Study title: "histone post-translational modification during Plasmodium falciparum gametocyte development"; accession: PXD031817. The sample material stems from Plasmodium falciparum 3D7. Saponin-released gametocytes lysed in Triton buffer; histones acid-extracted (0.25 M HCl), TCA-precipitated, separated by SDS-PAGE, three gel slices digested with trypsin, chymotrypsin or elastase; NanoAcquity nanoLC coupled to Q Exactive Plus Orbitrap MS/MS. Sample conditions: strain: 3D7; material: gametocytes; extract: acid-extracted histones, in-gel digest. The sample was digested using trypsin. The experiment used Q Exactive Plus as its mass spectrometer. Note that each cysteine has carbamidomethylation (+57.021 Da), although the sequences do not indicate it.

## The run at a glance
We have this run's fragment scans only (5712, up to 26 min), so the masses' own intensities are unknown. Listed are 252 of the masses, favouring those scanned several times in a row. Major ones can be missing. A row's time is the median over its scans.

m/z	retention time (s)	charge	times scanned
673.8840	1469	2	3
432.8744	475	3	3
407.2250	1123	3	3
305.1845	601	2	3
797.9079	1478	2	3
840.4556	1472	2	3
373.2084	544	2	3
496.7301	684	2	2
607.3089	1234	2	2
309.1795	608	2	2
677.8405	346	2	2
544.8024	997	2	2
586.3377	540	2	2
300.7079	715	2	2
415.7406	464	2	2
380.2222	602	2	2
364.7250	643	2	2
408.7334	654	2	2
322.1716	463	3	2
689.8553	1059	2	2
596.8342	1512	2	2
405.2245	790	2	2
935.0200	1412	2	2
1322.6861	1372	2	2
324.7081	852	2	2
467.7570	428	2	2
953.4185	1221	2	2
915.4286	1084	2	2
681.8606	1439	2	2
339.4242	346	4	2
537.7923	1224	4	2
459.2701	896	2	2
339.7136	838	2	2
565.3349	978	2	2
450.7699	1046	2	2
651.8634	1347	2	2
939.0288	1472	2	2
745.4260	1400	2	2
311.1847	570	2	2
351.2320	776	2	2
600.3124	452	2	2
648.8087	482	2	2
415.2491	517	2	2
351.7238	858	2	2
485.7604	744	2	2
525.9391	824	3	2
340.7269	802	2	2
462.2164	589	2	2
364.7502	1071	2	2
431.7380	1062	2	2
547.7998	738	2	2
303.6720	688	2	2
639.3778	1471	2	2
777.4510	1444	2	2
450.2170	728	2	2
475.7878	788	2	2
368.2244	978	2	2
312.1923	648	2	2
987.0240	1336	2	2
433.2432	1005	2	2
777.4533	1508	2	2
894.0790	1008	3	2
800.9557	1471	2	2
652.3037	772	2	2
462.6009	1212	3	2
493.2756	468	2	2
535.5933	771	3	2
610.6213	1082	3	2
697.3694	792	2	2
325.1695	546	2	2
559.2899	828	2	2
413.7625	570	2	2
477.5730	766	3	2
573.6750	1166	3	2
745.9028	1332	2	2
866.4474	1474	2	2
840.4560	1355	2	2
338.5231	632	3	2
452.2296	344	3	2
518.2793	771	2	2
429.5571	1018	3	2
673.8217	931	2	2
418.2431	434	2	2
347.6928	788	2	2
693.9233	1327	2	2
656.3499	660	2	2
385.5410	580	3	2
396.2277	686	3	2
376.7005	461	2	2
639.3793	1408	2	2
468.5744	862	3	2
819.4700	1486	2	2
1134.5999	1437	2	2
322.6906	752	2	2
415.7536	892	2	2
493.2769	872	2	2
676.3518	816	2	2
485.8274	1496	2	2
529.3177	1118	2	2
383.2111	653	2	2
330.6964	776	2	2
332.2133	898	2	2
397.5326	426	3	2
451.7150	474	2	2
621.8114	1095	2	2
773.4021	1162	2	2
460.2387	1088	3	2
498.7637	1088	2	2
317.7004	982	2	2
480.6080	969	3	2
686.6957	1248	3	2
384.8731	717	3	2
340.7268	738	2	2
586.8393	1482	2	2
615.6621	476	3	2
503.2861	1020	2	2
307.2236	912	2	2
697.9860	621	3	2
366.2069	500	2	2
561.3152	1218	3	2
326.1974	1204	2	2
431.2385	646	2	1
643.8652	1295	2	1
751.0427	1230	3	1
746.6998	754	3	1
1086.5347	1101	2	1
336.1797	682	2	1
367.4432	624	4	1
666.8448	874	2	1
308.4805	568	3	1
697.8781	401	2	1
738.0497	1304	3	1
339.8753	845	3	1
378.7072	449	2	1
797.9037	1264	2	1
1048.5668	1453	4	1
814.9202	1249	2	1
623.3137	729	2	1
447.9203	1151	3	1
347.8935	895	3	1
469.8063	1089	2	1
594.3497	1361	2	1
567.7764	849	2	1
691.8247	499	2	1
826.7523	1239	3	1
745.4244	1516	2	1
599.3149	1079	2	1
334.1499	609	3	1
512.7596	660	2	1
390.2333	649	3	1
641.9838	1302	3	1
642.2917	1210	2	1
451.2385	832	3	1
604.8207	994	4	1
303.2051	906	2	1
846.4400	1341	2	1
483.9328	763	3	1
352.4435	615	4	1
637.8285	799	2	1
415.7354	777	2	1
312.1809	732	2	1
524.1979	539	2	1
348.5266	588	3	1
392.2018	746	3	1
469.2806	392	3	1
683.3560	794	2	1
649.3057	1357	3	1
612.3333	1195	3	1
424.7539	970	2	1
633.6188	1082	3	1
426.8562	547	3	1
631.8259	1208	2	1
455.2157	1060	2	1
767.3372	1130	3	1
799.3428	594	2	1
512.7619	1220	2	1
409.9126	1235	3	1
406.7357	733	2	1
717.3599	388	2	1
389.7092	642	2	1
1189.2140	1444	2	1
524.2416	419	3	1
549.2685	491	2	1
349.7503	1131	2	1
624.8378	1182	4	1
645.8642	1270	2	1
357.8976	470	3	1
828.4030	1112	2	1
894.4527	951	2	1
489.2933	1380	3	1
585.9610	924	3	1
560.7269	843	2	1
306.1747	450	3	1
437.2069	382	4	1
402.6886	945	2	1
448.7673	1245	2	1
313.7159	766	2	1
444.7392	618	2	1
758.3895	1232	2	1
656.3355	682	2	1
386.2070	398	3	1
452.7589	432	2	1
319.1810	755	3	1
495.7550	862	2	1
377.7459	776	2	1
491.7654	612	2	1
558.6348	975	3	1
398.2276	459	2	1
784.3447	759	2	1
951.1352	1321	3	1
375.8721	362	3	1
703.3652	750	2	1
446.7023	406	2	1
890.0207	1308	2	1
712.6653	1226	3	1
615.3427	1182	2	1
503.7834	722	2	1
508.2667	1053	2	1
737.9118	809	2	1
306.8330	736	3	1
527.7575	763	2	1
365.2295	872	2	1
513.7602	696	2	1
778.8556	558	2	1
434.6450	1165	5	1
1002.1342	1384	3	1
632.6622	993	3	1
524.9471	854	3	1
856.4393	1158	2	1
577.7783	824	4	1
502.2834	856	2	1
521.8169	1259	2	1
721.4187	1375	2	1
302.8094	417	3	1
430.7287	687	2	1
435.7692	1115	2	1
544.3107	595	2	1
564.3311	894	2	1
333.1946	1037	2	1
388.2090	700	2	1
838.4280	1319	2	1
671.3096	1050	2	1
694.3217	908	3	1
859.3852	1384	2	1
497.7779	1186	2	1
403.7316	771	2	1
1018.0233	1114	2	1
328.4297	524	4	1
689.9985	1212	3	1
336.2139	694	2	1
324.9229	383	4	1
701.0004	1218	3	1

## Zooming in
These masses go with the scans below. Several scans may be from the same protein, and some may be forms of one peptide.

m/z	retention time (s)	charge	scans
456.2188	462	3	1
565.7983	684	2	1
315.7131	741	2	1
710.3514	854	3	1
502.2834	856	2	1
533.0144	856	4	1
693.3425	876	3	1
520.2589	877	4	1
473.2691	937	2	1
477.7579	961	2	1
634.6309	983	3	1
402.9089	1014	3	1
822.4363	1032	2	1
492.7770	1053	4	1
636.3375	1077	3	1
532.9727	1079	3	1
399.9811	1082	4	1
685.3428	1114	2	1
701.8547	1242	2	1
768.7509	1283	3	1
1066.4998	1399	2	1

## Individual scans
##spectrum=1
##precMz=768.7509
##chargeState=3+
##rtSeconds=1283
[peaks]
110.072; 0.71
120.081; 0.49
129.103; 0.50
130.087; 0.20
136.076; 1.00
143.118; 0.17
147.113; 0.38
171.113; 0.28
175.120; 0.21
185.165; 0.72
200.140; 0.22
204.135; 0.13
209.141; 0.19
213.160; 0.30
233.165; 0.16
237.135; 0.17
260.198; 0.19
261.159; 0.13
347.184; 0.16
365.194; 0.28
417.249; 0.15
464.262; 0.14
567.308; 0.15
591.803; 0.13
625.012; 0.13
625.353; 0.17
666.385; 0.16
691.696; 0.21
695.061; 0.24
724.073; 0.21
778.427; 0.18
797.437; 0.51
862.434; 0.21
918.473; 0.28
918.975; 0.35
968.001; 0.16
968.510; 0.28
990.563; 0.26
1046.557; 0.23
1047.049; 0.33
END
Assigned peaks: y1 +K at 147.113, y2 +G at 204.135, y6 at 666.385, y9 +PQV at 990.563, y19++ at 1046.557, b2 +VI at 213.160, y1-H2O at 129.103, y1-NH3 at 130.087, a2 at 185.165, immonium Y at 136.076
Match: VITEETGLKLDDPQVVSYLGK (prob. 0.90)
Source protein: Heat shock protein 60 (PF3D7_1015600, Q8IJN9)

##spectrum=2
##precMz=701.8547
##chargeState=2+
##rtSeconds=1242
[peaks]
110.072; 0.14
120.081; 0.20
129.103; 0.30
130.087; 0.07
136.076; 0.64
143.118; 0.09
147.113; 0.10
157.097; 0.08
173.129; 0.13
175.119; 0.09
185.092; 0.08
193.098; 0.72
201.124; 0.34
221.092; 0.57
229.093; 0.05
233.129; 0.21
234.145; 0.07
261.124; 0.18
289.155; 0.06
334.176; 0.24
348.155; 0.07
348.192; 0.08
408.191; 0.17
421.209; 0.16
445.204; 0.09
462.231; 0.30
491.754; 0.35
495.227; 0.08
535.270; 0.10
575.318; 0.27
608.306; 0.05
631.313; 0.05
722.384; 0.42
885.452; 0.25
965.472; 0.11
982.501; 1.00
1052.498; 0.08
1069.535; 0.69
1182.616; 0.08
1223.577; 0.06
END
Assigned peaks: y1 +K at 147.113, y2 +S at 234.145, y3 +N at 348.192, y4 +N at 462.231, y5 +I at 575.318, y6 +F at 722.384, y7 +Y at 885.452, y8 +P at 982.501, y8++ at 491.754, y9 +S at 1069.535, y9++ at 535.270, y10 +I at 1182.616, b2 +GY at 221.092, b3 +I at 334.176, b4 +S at 421.209, y1-H2O at 129.103, y1-NH3 at 130.087, y4-NH3 at 445.204, y8-NH3 at 965.472, y9-NH3 at 1052.498, a2 at 193.098, internal SP-CO at 157.097, internal IS-CO at 173.129, internal SP at 185.092, internal IS at 201.124, internal NN at 229.093, internal PY-CO at 233.129, internal PY at 261.124, internal SPY at 348.155, internal PYF at 408.191, internal SPYF at 495.227, immonium F at 120.081, immonium Y at 136.076
Match: GYISPYFINNSK (prob. 0.99)
Source protein: Heat shock protein 60 (PF3D7_1015600, Q8IJN9)

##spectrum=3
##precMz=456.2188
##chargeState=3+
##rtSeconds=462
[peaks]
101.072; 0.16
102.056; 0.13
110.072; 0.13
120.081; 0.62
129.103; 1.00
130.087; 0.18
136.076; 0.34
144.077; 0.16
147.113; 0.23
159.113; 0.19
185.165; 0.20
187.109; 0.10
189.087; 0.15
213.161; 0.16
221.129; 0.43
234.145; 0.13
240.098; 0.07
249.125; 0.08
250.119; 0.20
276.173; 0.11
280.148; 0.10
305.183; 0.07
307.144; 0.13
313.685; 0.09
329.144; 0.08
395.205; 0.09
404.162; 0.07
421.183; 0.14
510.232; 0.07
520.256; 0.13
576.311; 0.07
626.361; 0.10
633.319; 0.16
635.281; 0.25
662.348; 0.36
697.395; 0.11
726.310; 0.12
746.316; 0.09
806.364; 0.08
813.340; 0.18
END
Assigned peaks: y1 +K at 147.113, y2 +C at 307.144, y3 +N at 421.183, y4 +V at 520.256, y5 +D at 635.281, b2 +FK at 276.173, y1-H2O at 129.103, y1-NH3 at 130.087, y3-NH3 at 404.162, y6-NH3 at 746.316, internal EQA at 329.144, immonium Q at 101.072, immonium E at 102.056, immonium F at 120.081
Match: FKEQAQDVNCK (prob. 0.98)
Source protein: Uncharacterized protein (PF3D7_1324600, Q8IE71)

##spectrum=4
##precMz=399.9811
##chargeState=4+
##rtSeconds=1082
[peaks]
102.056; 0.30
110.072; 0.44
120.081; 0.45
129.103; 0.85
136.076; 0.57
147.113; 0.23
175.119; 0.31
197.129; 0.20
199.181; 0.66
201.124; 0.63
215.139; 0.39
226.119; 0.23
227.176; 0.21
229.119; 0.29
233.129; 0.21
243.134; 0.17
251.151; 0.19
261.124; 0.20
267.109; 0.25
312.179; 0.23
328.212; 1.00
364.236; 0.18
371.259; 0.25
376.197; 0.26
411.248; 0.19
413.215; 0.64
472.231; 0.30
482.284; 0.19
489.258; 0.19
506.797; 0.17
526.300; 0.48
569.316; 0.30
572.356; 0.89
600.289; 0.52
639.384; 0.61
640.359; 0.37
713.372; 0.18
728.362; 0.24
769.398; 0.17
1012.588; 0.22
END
Assigned peaks: y1 +K at 147.113, y3 +HE at 413.215, y4 +I at 526.300, y5 +L at 639.384, y8 +PYI at 1012.588, y8++ at 506.797, b2 +VE at 229.119, y1-H2O at 129.103, a2 at 201.124, internal LIH at 364.236, immonium E at 102.056, immonium H at 110.072, immonium Y at 136.076
Match: VELDKPYILIHEK (prob. 0.99)
Source protein: Heat shock protein 60 (PF3D7_1015600, Q8IJN9)
Likely also present: RWEQLLEASAVHR/4 at m/z 399.47, with y1 at 175.119, y2 at 312.179, y3 at 411.248, b3 at 472.231, y4 at 482.284, y5 at 569.316, b4 at 600.289, y6 at 640.359, b5 at 713.372, y7 at 769.398

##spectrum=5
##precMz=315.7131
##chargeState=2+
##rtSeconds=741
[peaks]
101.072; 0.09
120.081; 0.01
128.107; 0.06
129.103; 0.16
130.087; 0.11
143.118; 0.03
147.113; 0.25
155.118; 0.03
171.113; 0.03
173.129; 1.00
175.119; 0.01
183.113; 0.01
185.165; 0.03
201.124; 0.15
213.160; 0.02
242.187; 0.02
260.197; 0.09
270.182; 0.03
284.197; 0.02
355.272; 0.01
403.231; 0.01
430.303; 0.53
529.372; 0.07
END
Assigned peaks: -
Match: no confident match

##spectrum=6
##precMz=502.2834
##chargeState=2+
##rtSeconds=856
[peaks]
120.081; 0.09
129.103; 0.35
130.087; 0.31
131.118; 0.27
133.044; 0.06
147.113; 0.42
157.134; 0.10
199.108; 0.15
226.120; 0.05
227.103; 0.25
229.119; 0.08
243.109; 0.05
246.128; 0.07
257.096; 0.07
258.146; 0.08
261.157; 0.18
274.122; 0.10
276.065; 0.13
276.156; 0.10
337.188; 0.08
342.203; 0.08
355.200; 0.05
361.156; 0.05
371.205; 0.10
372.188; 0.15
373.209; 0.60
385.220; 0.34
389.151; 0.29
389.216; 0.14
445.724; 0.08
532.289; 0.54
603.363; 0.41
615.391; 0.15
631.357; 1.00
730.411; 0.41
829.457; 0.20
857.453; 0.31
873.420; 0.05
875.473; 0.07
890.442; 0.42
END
Assigned peaks: y1 +K at 147.113, y2 +E at 276.156, y3 +P at 373.209, b3 +RLD at 385.220, b4 +F at 532.289, b5 +V at 631.357, b7 +PE at 857.453, y1-H2O at 129.103, y1-NH3 at 130.087, y2-H2O at 258.146, y3-H2O at 355.200, a5 at 603.363, a7 at 829.457, internal PE-CO at 199.108, internal PE at 227.103, internal LD at 229.119, immonium F at 120.081
Match: RLDFVPEK (prob. 0.99)
Source protein: 40S ribosomal protein S17, putative (PF3D7_1242700, Q8I502)
Likely also present: ICDLIQNK/2 at m/z 502.27, with y2 at 261.157, b2 at 274.122, b3 at 389.151, y3 at 389.216, y6 at 730.411, y7 at 890.442

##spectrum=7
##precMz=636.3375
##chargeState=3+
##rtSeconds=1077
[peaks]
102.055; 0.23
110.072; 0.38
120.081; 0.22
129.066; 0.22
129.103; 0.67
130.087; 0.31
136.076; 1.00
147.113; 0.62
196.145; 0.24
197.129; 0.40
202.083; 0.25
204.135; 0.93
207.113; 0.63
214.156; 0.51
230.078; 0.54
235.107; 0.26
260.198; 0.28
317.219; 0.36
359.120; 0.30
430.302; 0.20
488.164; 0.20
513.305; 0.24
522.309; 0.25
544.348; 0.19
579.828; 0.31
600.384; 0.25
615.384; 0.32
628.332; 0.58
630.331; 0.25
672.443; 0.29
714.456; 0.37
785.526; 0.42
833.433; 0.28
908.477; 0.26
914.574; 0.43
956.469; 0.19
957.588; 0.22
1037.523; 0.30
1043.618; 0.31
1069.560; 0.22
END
Assigned peaks: y1 +K at 147.113, y2 +L at 260.198, y5 +GNI at 544.348, y6 +A at 615.384, y7 +V at 714.456, y17++ at 833.433, y1-H2O at 129.103, y1-NH3 at 130.087, a2 at 214.156, prec-H2O+++ at 630.331, immonium E at 102.055, immonium H at 110.072
Match: QIAENAGHEGSVVAGNILK (prob. 0.90)
Source protein: Heat shock protein 60 (PF3D7_1015600, Q8IJN9)

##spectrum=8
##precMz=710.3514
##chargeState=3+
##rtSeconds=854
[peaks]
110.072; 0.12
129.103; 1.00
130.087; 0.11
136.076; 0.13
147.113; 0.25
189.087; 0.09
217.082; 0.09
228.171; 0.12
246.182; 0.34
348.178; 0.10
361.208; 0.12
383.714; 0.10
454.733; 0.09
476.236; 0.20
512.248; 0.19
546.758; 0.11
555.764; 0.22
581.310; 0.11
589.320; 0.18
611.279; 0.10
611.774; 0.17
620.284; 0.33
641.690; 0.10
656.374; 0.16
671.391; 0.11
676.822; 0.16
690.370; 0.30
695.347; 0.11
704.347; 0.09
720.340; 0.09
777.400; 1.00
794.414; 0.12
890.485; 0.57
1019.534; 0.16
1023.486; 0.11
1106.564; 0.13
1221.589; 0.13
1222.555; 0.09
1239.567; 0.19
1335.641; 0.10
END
Assigned peaks: y1 +K at 147.113, y2 +V at 246.182, y3 +D at 361.208, y4 +D at 476.236, y5 +I at 589.320, y6 +T at 690.370, y7 +S at 777.400, y8 +L at 890.485, y9 +E at 1019.534, y10 +S at 1106.564, y11 +D at 1221.589, y12 +N at 1335.641, b2 +VK at 228.171, b5 +ESH at 581.310, b6 +N at 695.347, b6++ at 348.178, b7 +V at 794.414, b8++ +N at 454.733, b9 +D at 1023.486, b9++ at 512.248, b10++ +S at 555.764, b11 +E at 1239.567, b11++ at 620.284, b12++ +L at 676.822, b13++ +S at 720.340, y1-H2O at 129.103, y1-NH3 at 130.087, b10-H2O++ at 546.758, b11-H2O++ at 611.279, b11-NH3++ at 611.774, prec-H2O+++ at 704.347, internal ST at 189.087, internal ES at 217.082, immonium H at 110.072
Match: VKESHNVNDSELSTIDDVK (prob. 0.99)
Source protein: Transmembrane emp24 domain-containing protein, putative (PF3D7_1314500, Q8I6T5)

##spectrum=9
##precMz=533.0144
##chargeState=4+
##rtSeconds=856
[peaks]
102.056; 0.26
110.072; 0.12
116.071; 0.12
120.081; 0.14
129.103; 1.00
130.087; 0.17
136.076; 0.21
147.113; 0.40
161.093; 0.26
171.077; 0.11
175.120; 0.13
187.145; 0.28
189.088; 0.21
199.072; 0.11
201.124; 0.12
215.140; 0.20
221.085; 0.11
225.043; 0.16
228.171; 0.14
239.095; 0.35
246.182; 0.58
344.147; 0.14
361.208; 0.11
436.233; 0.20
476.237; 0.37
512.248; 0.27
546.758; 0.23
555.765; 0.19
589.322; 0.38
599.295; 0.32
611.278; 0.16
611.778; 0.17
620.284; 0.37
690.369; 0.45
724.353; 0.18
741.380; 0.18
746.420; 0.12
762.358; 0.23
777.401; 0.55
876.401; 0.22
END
The same neutral mass as scan 8, at another charge and at about the same time. Shared peaks include scan 8's b11++, y1, y2, y3, y4, y5, y6 and y7.
Assigned peaks: y1 +K at 147.113, y2 +V at 246.182, y3 +D at 361.208, y4 +D at 476.237, y5 +I at 589.322, y6 +T at 690.369, y7 +S at 777.401, b2 +VK at 228.171, b9++ at 512.248, b10++ +S at 555.765, b11++ +E at 620.284, y1-H2O at 129.103, y1-NH3 at 130.087, b10-H2O++ at 546.758, b11-H2O++ at 611.278, b11-NH3++ at 611.778, b14-NH3++ at 762.358, internal ST-CO at 161.093, internal ST-H2O at 171.077, internal TI-CO at 187.145, internal ST at 189.088, internal LS at 201.124, internal TI at 215.140, internal IDD at 344.147, immonium E at 102.056, immonium H at 110.072
Match: VKESHNVNDSELSTIDDVK (prob. 0.99)
Source protein: Transmembrane emp24 domain-containing protein, putative (PF3D7_1314500, Q8I6T5)

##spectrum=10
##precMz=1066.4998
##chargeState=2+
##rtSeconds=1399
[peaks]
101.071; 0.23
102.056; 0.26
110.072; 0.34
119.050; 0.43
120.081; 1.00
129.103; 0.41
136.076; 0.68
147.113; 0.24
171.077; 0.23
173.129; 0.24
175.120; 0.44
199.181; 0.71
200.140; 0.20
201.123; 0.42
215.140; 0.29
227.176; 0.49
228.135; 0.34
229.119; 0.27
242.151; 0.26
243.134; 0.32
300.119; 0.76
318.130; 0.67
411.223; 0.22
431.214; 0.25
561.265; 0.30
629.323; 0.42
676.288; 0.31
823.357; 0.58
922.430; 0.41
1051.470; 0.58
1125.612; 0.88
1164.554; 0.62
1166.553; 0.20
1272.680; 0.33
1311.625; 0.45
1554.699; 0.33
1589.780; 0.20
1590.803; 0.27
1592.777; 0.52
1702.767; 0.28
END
Assigned peaks: y1 +R at 175.120, y4 +EQE at 561.265, y5 +D at 676.288, y6 +F at 823.357, y7 +V at 922.430, y8 +E at 1051.470, y9 +L at 1164.554, y10 +F at 1311.625, y12 +DQ at 1554.699, b3 +TSE at 318.130, b4 +L at 431.214, b2-H2O at 171.077, b3-H2O at 300.119, internal EV-CO at 201.123, internal EL-CO at 215.140, internal EV at 229.119, internal EL at 243.134, immonium Q at 101.071, immonium E at 102.056, immonium F at 120.081
Match: TSELFDQFLEVFDEQER (prob. 0.99)
Source protein: Transmembrane emp24 domain-containing protein, putative (PF3D7_1314500, Q8I6T5)

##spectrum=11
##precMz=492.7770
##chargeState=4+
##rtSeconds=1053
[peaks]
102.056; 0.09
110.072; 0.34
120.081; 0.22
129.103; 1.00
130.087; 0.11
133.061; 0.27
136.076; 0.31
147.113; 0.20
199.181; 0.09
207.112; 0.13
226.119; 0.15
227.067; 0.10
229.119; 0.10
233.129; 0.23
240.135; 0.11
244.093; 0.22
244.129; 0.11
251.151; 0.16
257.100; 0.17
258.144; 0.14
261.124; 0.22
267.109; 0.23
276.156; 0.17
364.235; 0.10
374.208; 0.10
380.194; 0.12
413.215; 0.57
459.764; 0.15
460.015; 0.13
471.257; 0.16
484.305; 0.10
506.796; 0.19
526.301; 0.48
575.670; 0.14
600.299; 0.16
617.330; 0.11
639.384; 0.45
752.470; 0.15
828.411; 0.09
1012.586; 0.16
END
Against scan 4, the neutral mass is about 371.18 Da heavier. Recurring here: scan 4's y1, y3, y4, y5, y8 and y8++. Shifted by that mass: scan 4's b2 to 600.299 (b5 here).
Assigned peaks: y1 +K at 147.113, y2 +E at 276.156, y3 +H at 413.215, y3++ at 207.112, y4 +I at 526.301, y5 +L at 639.384, y6 +I at 752.470, y8 +PY at 1012.586, y8++ at 506.796, y14+++ at 575.670, b2 +DQ at 244.093, b4 +KV at 471.257, b5 +E at 600.299, b7 +LD at 828.411, y1-H2O at 129.103, y1-NH3 at 130.087, y2-H2O at 258.144, b2-NH3 at 227.067, internal VE at 229.119, internal PY-CO at 233.129, internal DK at 244.129, internal IH at 251.151, internal PY at 261.124, internal HE at 267.109, internal LIH at 364.235, internal PYI at 374.208, internal IHE at 380.194, immonium E at 102.056, immonium H at 110.072, immonium Y at 136.076
Match: DQKVELDKPYILIHEK (prob. 0.99)
Source protein: Heat shock protein 60 (PF3D7_1015600, Q8IJN9)

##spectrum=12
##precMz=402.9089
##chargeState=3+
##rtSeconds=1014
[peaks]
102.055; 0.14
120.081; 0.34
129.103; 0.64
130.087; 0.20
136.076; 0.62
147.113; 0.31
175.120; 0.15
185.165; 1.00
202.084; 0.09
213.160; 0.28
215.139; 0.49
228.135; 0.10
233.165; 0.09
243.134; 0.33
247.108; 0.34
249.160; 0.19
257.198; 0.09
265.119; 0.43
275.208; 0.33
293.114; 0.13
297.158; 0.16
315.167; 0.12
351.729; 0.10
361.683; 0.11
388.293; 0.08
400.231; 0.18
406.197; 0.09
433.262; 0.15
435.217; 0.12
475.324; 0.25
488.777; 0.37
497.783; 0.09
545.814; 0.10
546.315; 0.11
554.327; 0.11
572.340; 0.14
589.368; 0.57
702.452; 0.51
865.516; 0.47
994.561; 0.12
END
Assigned peaks: y1 +K at 147.113, y2 +K at 275.208, y3 +I at 388.293, y4 +S at 475.324, y5 +N at 589.368, y6 +L at 702.452, y6++ at 351.729, y7 +Y at 865.516, y7++ at 433.262, y8 +E at 994.561, y8++ at 497.783, y9++ +L at 554.327, b2 +VL at 213.160, y1-H2O at 129.103, y1-NH3 at 130.087, y2-H2O at 257.198, y5-NH3 at 572.340, y8-H2O++ at 488.777, y9-NH3++ at 545.814, a2 at 185.165, internal NS at 202.084, internal LE-CO at 215.139, internal LN at 228.135, internal LE at 243.134, internal EY-CO at 265.119, internal EY at 293.114, internal LNS-H2O at 297.158, internal LNS at 315.167, internal LEY at 406.197, immonium E at 102.055, immonium Y at 136.076, y9-NH3++ isotope at 546.315
Match: VLEYLNSIKK (prob. 0.99)
Source protein: Heat shock protein 60 (PF3D7_1015600, Q8IJN9)

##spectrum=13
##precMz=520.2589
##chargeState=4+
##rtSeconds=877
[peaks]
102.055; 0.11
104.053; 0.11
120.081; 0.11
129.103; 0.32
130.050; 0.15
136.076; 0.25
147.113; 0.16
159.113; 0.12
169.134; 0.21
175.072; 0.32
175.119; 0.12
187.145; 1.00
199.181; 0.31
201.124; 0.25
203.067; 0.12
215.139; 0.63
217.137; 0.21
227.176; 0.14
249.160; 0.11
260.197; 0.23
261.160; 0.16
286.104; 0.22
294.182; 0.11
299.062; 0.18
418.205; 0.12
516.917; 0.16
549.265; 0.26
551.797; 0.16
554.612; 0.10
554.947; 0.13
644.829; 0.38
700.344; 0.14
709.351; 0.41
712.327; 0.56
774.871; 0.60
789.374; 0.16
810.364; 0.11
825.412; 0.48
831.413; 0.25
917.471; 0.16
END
Assigned peaks: y1 +R at 175.119, y3 +NE at 418.205, y6 +EEI at 789.374, y7 +K at 917.471, y9++ +GK at 551.797, y11++ +GE at 644.829, y12++ +E at 709.351, y13++ +M at 774.871, y13+++ at 516.917, y14++ +I at 831.413, y14+++ at 554.612, b2 +DS at 203.067, y12-H2O++ at 700.344, b3-H2O at 286.104, a2 at 175.072, immonium E at 102.055, immonium M at 104.053, y14+++ isotope at 554.947
Match: DSTLIMEGEGKKEEINER (prob. 0.99)
Source protein: Heat shock protein 60 (PF3D7_1015600, Q8IJN9)

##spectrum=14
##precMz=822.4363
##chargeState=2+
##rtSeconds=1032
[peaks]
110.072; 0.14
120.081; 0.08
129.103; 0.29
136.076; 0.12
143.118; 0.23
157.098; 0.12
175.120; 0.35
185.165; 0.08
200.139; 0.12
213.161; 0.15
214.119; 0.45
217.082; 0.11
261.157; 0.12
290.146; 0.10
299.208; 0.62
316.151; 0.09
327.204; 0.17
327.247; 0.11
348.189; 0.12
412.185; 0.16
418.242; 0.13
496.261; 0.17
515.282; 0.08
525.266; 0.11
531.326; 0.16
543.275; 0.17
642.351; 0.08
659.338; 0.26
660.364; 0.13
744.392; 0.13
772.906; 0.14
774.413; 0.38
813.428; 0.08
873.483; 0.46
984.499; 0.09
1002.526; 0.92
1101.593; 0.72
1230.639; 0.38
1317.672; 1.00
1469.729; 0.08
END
Assigned peaks: y1 +R at 175.120, y2 +D at 290.146, y3 +K at 418.242, y4 +I at 531.326, y5 +E at 660.364, y6 +N at 774.413, y7 +V at 873.483, y8 +E at 1002.526, y9 +V at 1101.593, y10 +E at 1230.639, y11 +S at 1317.672, y11++ at 659.338, y13++ +GI at 744.392, y14++ +G at 772.906, b2 +VG at 157.098, b3 +G at 214.119, b4 +I at 327.204, b6 +SE at 543.275, b7 +V at 642.351, b10 +EVN at 984.499, b6-H2O at 525.266, a2 at 129.103, a4 at 299.208, a6 at 515.282, prec-H2O++ at 813.428, internal SE at 217.082, internal SEV at 316.151
Match: VGGISEVEVNEIKDR (prob. 0.99)
Source protein: Heat shock protein 60 (PF3D7_1015600, Q8IJN9)

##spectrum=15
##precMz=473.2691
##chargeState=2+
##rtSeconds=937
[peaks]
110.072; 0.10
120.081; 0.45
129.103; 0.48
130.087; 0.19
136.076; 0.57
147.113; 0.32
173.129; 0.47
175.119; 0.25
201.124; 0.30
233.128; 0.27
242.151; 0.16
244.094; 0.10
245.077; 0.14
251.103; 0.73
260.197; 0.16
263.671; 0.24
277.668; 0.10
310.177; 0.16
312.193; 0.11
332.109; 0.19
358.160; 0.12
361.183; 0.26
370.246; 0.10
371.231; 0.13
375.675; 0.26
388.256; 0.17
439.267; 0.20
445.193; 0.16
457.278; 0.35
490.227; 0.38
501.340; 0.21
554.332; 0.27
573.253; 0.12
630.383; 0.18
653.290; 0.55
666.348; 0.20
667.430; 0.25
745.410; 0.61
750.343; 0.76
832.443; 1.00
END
Assigned peaks: y1 +K at 147.113, y2 +I at 260.197, y3 +Q at 388.256, y4 +I at 501.340, y5 +E at 630.383, y6 +D at 745.410, y7 +S at 832.443, b2 +LS at 201.124, b4 +DE at 445.193, y1-H2O at 129.103, y1-NH3 at 130.087, y3-H2O at 370.246, y3-NH3 at 371.231, a2 at 173.129, internal SDE at 332.109, internal DEI at 358.160
Match: LSDEIQIK (prob. 0.99)
Source protein: V-type proton ATPase subunit C (PF3D7_0106100, Q8I280)
Likely also present: AGSKIPLPYEGER/3 at m/z 472.92, with y1 at 175.119, y3 at 361.183, b5 at 457.278, y4 at 490.227, b6 at 554.332, y5 at 653.290, y6 at 750.343

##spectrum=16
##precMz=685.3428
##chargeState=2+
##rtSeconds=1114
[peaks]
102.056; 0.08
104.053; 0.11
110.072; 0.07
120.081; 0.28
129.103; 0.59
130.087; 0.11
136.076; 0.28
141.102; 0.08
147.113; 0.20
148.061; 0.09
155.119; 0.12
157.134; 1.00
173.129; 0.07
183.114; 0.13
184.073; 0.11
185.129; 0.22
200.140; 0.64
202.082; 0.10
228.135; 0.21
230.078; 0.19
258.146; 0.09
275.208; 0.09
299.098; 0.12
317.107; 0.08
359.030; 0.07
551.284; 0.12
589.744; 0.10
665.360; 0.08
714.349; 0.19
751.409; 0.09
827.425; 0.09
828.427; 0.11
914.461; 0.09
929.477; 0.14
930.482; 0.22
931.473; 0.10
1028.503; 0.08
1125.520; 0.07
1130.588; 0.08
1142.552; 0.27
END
Assigned peaks: y1 +K at 147.113, y4 +EFQ at 551.284, y5 +Y at 714.349, y6 +I at 827.425, y7 +S at 914.461, y8 +N at 1028.503, y9 +N at 1142.552, b2 +NI at 228.135, y1-H2O at 129.103, y1-NH3 at 130.087, y2-NH3 at 258.146, y9-NH3 at 1125.520, a2 at 200.140, immonium E at 102.056, immonium F at 120.081, immonium Y at 136.076
Match: NINNSIYEFQK (prob. 0.99)
Source protein: Vacuolar protein sorting-associated protein 2, putative (PF3D7_0816200, Q8IAZ9)

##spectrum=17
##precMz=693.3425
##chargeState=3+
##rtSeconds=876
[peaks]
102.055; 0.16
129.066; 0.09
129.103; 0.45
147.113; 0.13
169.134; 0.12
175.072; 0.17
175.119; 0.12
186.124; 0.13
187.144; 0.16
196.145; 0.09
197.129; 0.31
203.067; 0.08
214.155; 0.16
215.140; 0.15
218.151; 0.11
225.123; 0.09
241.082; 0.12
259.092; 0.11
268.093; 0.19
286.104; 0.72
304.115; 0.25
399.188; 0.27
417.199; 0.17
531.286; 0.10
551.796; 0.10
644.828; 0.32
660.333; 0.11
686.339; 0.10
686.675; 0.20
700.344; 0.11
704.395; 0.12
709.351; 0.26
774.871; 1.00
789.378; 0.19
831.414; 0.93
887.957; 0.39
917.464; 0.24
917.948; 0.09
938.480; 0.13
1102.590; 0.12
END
The same neutral mass as scan 13, at another charge and at about the same time. Shared peaks include scan 13's y1, y6, y7, y9++, y11++, y12++, y13++ and y14++.
Assigned peaks: y1 +R at 175.119, y4 +INE at 531.286, y5 +E at 660.333, y6 +E at 789.378, y7 +K at 917.464, y9 +GK at 1102.590, y9++ at 551.796, y11++ +GE at 644.828, y12++ +E at 709.351, y13++ +M at 774.871, y14++ +I at 831.414, y15++ +L at 887.957, y16++ +T at 938.480, b2 +DS at 203.067, b3 +T at 304.115, b4 +L at 417.199, y12-H2O++ at 700.344, b3-H2O at 286.104, b4-H2O at 399.188, a2 at 175.072, internal GK at 186.124, internal TL-CO at 187.144, internal TL-H2O at 197.129, internal TL at 215.140, internal EE-H2O at 241.082, internal EE at 259.092, immonium E at 102.055
Match: DSTLIMEGEGKKEEINER (prob. 0.99)
Source protein: Heat shock protein 60 (PF3D7_1015600, Q8IJN9)

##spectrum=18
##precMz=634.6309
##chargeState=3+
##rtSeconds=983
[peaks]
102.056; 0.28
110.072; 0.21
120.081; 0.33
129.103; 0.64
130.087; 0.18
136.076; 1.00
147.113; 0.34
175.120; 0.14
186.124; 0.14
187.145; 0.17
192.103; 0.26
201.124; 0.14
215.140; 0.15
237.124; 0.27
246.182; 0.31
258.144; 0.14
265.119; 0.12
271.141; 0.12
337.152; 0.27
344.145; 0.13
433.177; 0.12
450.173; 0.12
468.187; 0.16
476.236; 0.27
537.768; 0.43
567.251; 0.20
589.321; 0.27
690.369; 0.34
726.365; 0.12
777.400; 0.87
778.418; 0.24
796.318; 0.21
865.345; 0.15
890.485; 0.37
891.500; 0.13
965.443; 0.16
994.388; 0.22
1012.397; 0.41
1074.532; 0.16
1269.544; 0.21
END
Relative to scan 9, the neutral mass is about 227.16 Da lighter. Recurring here: scan 9's y1, y2, y4, y5, y6 and y7.
Assigned peaks: y1 +K at 147.113, y2 +V at 246.182, y4 +DD at 476.236, y5 +I at 589.321, y6 +T at 690.369, y7 +S at 777.400, y8 +L at 890.485, b4 at 468.187, b5 +V at 567.251, b7 +ND at 796.318, b9 +SE at 1012.397, y1-H2O at 129.103, y1-NH3 at 130.087, b4-H2O at 450.173, b8-H2O at 865.345, b8-H2O++ at 433.177, b9-H2O at 994.388, a1 at 102.056, internal TI-CO at 187.145, internal LS at 201.124, internal TI at 215.140, internal IDD at 344.145, immonium H at 110.072
Match: ESHNVNDSELSTIDDVK (prob. 0.99)
Source protein: Transmembrane emp24 domain-containing protein, putative (PF3D7_1314500, Q8I6T5)

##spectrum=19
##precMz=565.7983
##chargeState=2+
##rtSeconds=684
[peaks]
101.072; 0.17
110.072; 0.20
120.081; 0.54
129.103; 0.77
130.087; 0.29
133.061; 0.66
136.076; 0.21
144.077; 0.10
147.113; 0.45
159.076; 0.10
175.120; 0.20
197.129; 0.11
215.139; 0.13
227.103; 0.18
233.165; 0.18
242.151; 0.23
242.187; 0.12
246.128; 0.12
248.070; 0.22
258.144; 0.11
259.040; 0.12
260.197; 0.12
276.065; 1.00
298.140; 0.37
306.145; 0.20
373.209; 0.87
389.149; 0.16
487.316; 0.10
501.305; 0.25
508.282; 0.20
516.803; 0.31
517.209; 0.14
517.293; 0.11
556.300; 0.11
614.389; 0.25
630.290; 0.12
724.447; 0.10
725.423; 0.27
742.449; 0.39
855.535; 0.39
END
Assigned peaks: y1 +K at 147.113, y3 +PE at 373.209, y4 +K at 501.305, y5 +L at 614.389, y6 +Q at 742.449, y7 +I at 855.535, y8++ +C at 508.282, b2 +DC at 276.065, b3 +I at 389.149, b4 +Q at 517.209, b5 +L at 630.290, y1-H2O at 129.103, y1-NH3 at 130.087, y2-H2O at 258.144, y4-H2O++ at 242.151, y6-NH3 at 725.423, a2 at 248.070, internal PE at 227.103, internal LK at 242.187, immonium Q at 101.072
Match: DCIQLKPEK (prob. 0.99)
Source protein: Transmembrane emp24 domain-containing protein, putative (PF3D7_1314500, Q8I6T5)

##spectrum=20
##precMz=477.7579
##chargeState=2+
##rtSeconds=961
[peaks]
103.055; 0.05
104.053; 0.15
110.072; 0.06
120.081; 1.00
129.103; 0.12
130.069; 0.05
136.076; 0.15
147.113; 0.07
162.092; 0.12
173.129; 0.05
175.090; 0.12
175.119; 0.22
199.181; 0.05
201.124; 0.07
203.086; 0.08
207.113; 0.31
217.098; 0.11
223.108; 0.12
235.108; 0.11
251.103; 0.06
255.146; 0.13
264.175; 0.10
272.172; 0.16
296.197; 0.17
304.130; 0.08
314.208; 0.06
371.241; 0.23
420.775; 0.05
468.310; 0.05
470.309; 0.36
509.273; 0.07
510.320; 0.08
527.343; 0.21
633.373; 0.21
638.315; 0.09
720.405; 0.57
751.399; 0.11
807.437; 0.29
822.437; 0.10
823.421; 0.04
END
Assigned peaks: y1 +R at 175.119, y2 +P at 272.172, y3 +V at 371.241, y4 +V at 470.309, y5 +Y at 633.373, y6 +S at 720.405, y7 +S at 807.437, b2 +FS at 235.108, y2-NH3 at 255.146, b2-H2O at 217.098, b3-H2O at 304.130, a2 at 207.113, internal SY-CO at 223.108, internal SY at 251.103, internal VVP at 296.197, immonium F at 120.081, immonium Y at 136.076
Match: FSSYVVPR (prob. 0.99)
Source protein: V-type proton ATPase subunit C (PF3D7_0106100, Q8I280)

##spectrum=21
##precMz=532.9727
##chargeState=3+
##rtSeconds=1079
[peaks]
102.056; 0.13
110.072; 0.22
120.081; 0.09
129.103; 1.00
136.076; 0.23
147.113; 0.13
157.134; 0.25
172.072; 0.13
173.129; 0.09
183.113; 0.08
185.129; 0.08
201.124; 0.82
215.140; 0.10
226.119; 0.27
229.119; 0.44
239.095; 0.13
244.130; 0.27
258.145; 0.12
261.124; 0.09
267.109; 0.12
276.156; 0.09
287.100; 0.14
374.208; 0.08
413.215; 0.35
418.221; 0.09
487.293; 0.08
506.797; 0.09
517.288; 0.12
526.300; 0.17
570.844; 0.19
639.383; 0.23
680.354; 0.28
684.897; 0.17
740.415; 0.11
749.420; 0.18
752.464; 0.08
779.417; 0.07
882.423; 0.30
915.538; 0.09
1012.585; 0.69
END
Same neutral mass as scan 4, in a different charge state and at about the same time. The peaks in common include that scan's b2, y1, y3, y4, y5, y8 and y8++.
Assigned peaks: y1 +K at 147.113, y2 +E at 276.156, y3 +H at 413.215, y4 +I at 526.300, y5 +L at 639.383, y6 +I at 752.464, y7 +Y at 915.538, y8 +P at 1012.585, y8++ at 506.797, y9++ +K at 570.844, y11++ +LD at 684.897, y12++ +E at 749.420, b2 +VE at 229.119, y1-H2O at 129.103, y2-H2O at 258.145, y12-H2O++ at 740.415, a2 at 201.124, internal DK at 244.130, internal PY at 261.124, internal HE at 267.109, internal PYI at 374.208, internal PYIL at 487.293, immonium E at 102.056, immonium H at 110.072, immonium Y at 136.076
Match: VELDKPYILIHEK (prob. 0.99)
Source protein: Heat shock protein 60 (PF3D7_1015600, Q8IJN9)

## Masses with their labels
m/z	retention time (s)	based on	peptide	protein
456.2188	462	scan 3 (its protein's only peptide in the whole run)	FKEQAQDVNCK	Uncharacterized protein (Q8IE71) (rests on one peptide)
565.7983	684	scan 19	DCIQLKPEK	Transmembrane emp24 domain-containing protein, putative (Q8I6T5)
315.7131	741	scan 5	unlabelled	-
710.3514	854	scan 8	VKESHNVNDSELSTIDDVK	Transmembrane emp24 domain-containing protein, putative (Q8I6T5)
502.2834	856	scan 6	RLDFVPEK	40S ribosomal protein S17, putative (Q8I502)
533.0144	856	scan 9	VKESHNVNDSELSTIDDVK	Transmembrane emp24 domain-containing protein, putative (Q8I6T5)
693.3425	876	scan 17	DSTLIMEGEGKKEEINER	Heat shock protein 60 (Q8IJN9)
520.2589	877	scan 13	DSTLIMEGEGKKEEINER	Heat shock protein 60 (Q8IJN9)
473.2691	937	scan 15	LSDEIQIK	V-type proton ATPase subunit C (Q8I280)
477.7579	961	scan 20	FSSYVVPR	V-type proton ATPase subunit C (Q8I280)
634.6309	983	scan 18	ESHNVNDSELSTIDDVK	Transmembrane emp24 domain-containing protein, putative (Q8I6T5)
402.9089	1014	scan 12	VLEYLNSIKK	Heat shock protein 60 (Q8IJN9)
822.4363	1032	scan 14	VGGISEVEVNEIKDR	Heat shock protein 60 (Q8IJN9)
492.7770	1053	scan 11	DQKVELDKPYILIHEK	Heat shock protein 60 (Q8IJN9)
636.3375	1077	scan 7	QIAENAGHEGSVVAGNILK	Heat shock protein 60 (Q8IJN9)
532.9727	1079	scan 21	VELDKPYILIHEK	Heat shock protein 60 (Q8IJN9)
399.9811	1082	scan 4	VELDKPYILIHEK	Heat shock protein 60 (Q8IJN9)
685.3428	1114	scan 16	NINNSIYEFQK	Vacuolar protein sorting-associated protein 2, putative (Q8IAZ9)
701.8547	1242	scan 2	GYISPYFINNSK	Heat shock protein 60 (Q8IJN9)
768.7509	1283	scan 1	VITEETGLKLDDPQVVSYLGK	Heat shock protein 60 (Q8IJN9)
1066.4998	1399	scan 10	TSELFDQFLEVFDEQER	Transmembrane emp24 domain-containing protein, putative (Q8I6T5)

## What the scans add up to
- Scans 1, 2, 4, 7, 11, 12, 13, 14, 17 and 21: 8 peptides of Heat shock protein 60 (PF3D7_1015600, Q8IJN9). These scans cover residues 156-165, 227-254, 329-349, 358-375, 411-425 and 483-501 of its 580 residues.
- Scans 8, 9, 10, 18 and 19: 4 peptides of Transmembrane emp24 domain-containing protein, putative (PF3D7_1314500, Q8I6T5). These scans cover residues 35-43, 115-133 and 139-155 of its 206 residues.
- Scans 15 and 20: 2 peptides of V-type proton ATPase subunit C (PF3D7_0106100, Q8I280). These scans cover residues 136-143 and 213-220 of its 383 residues.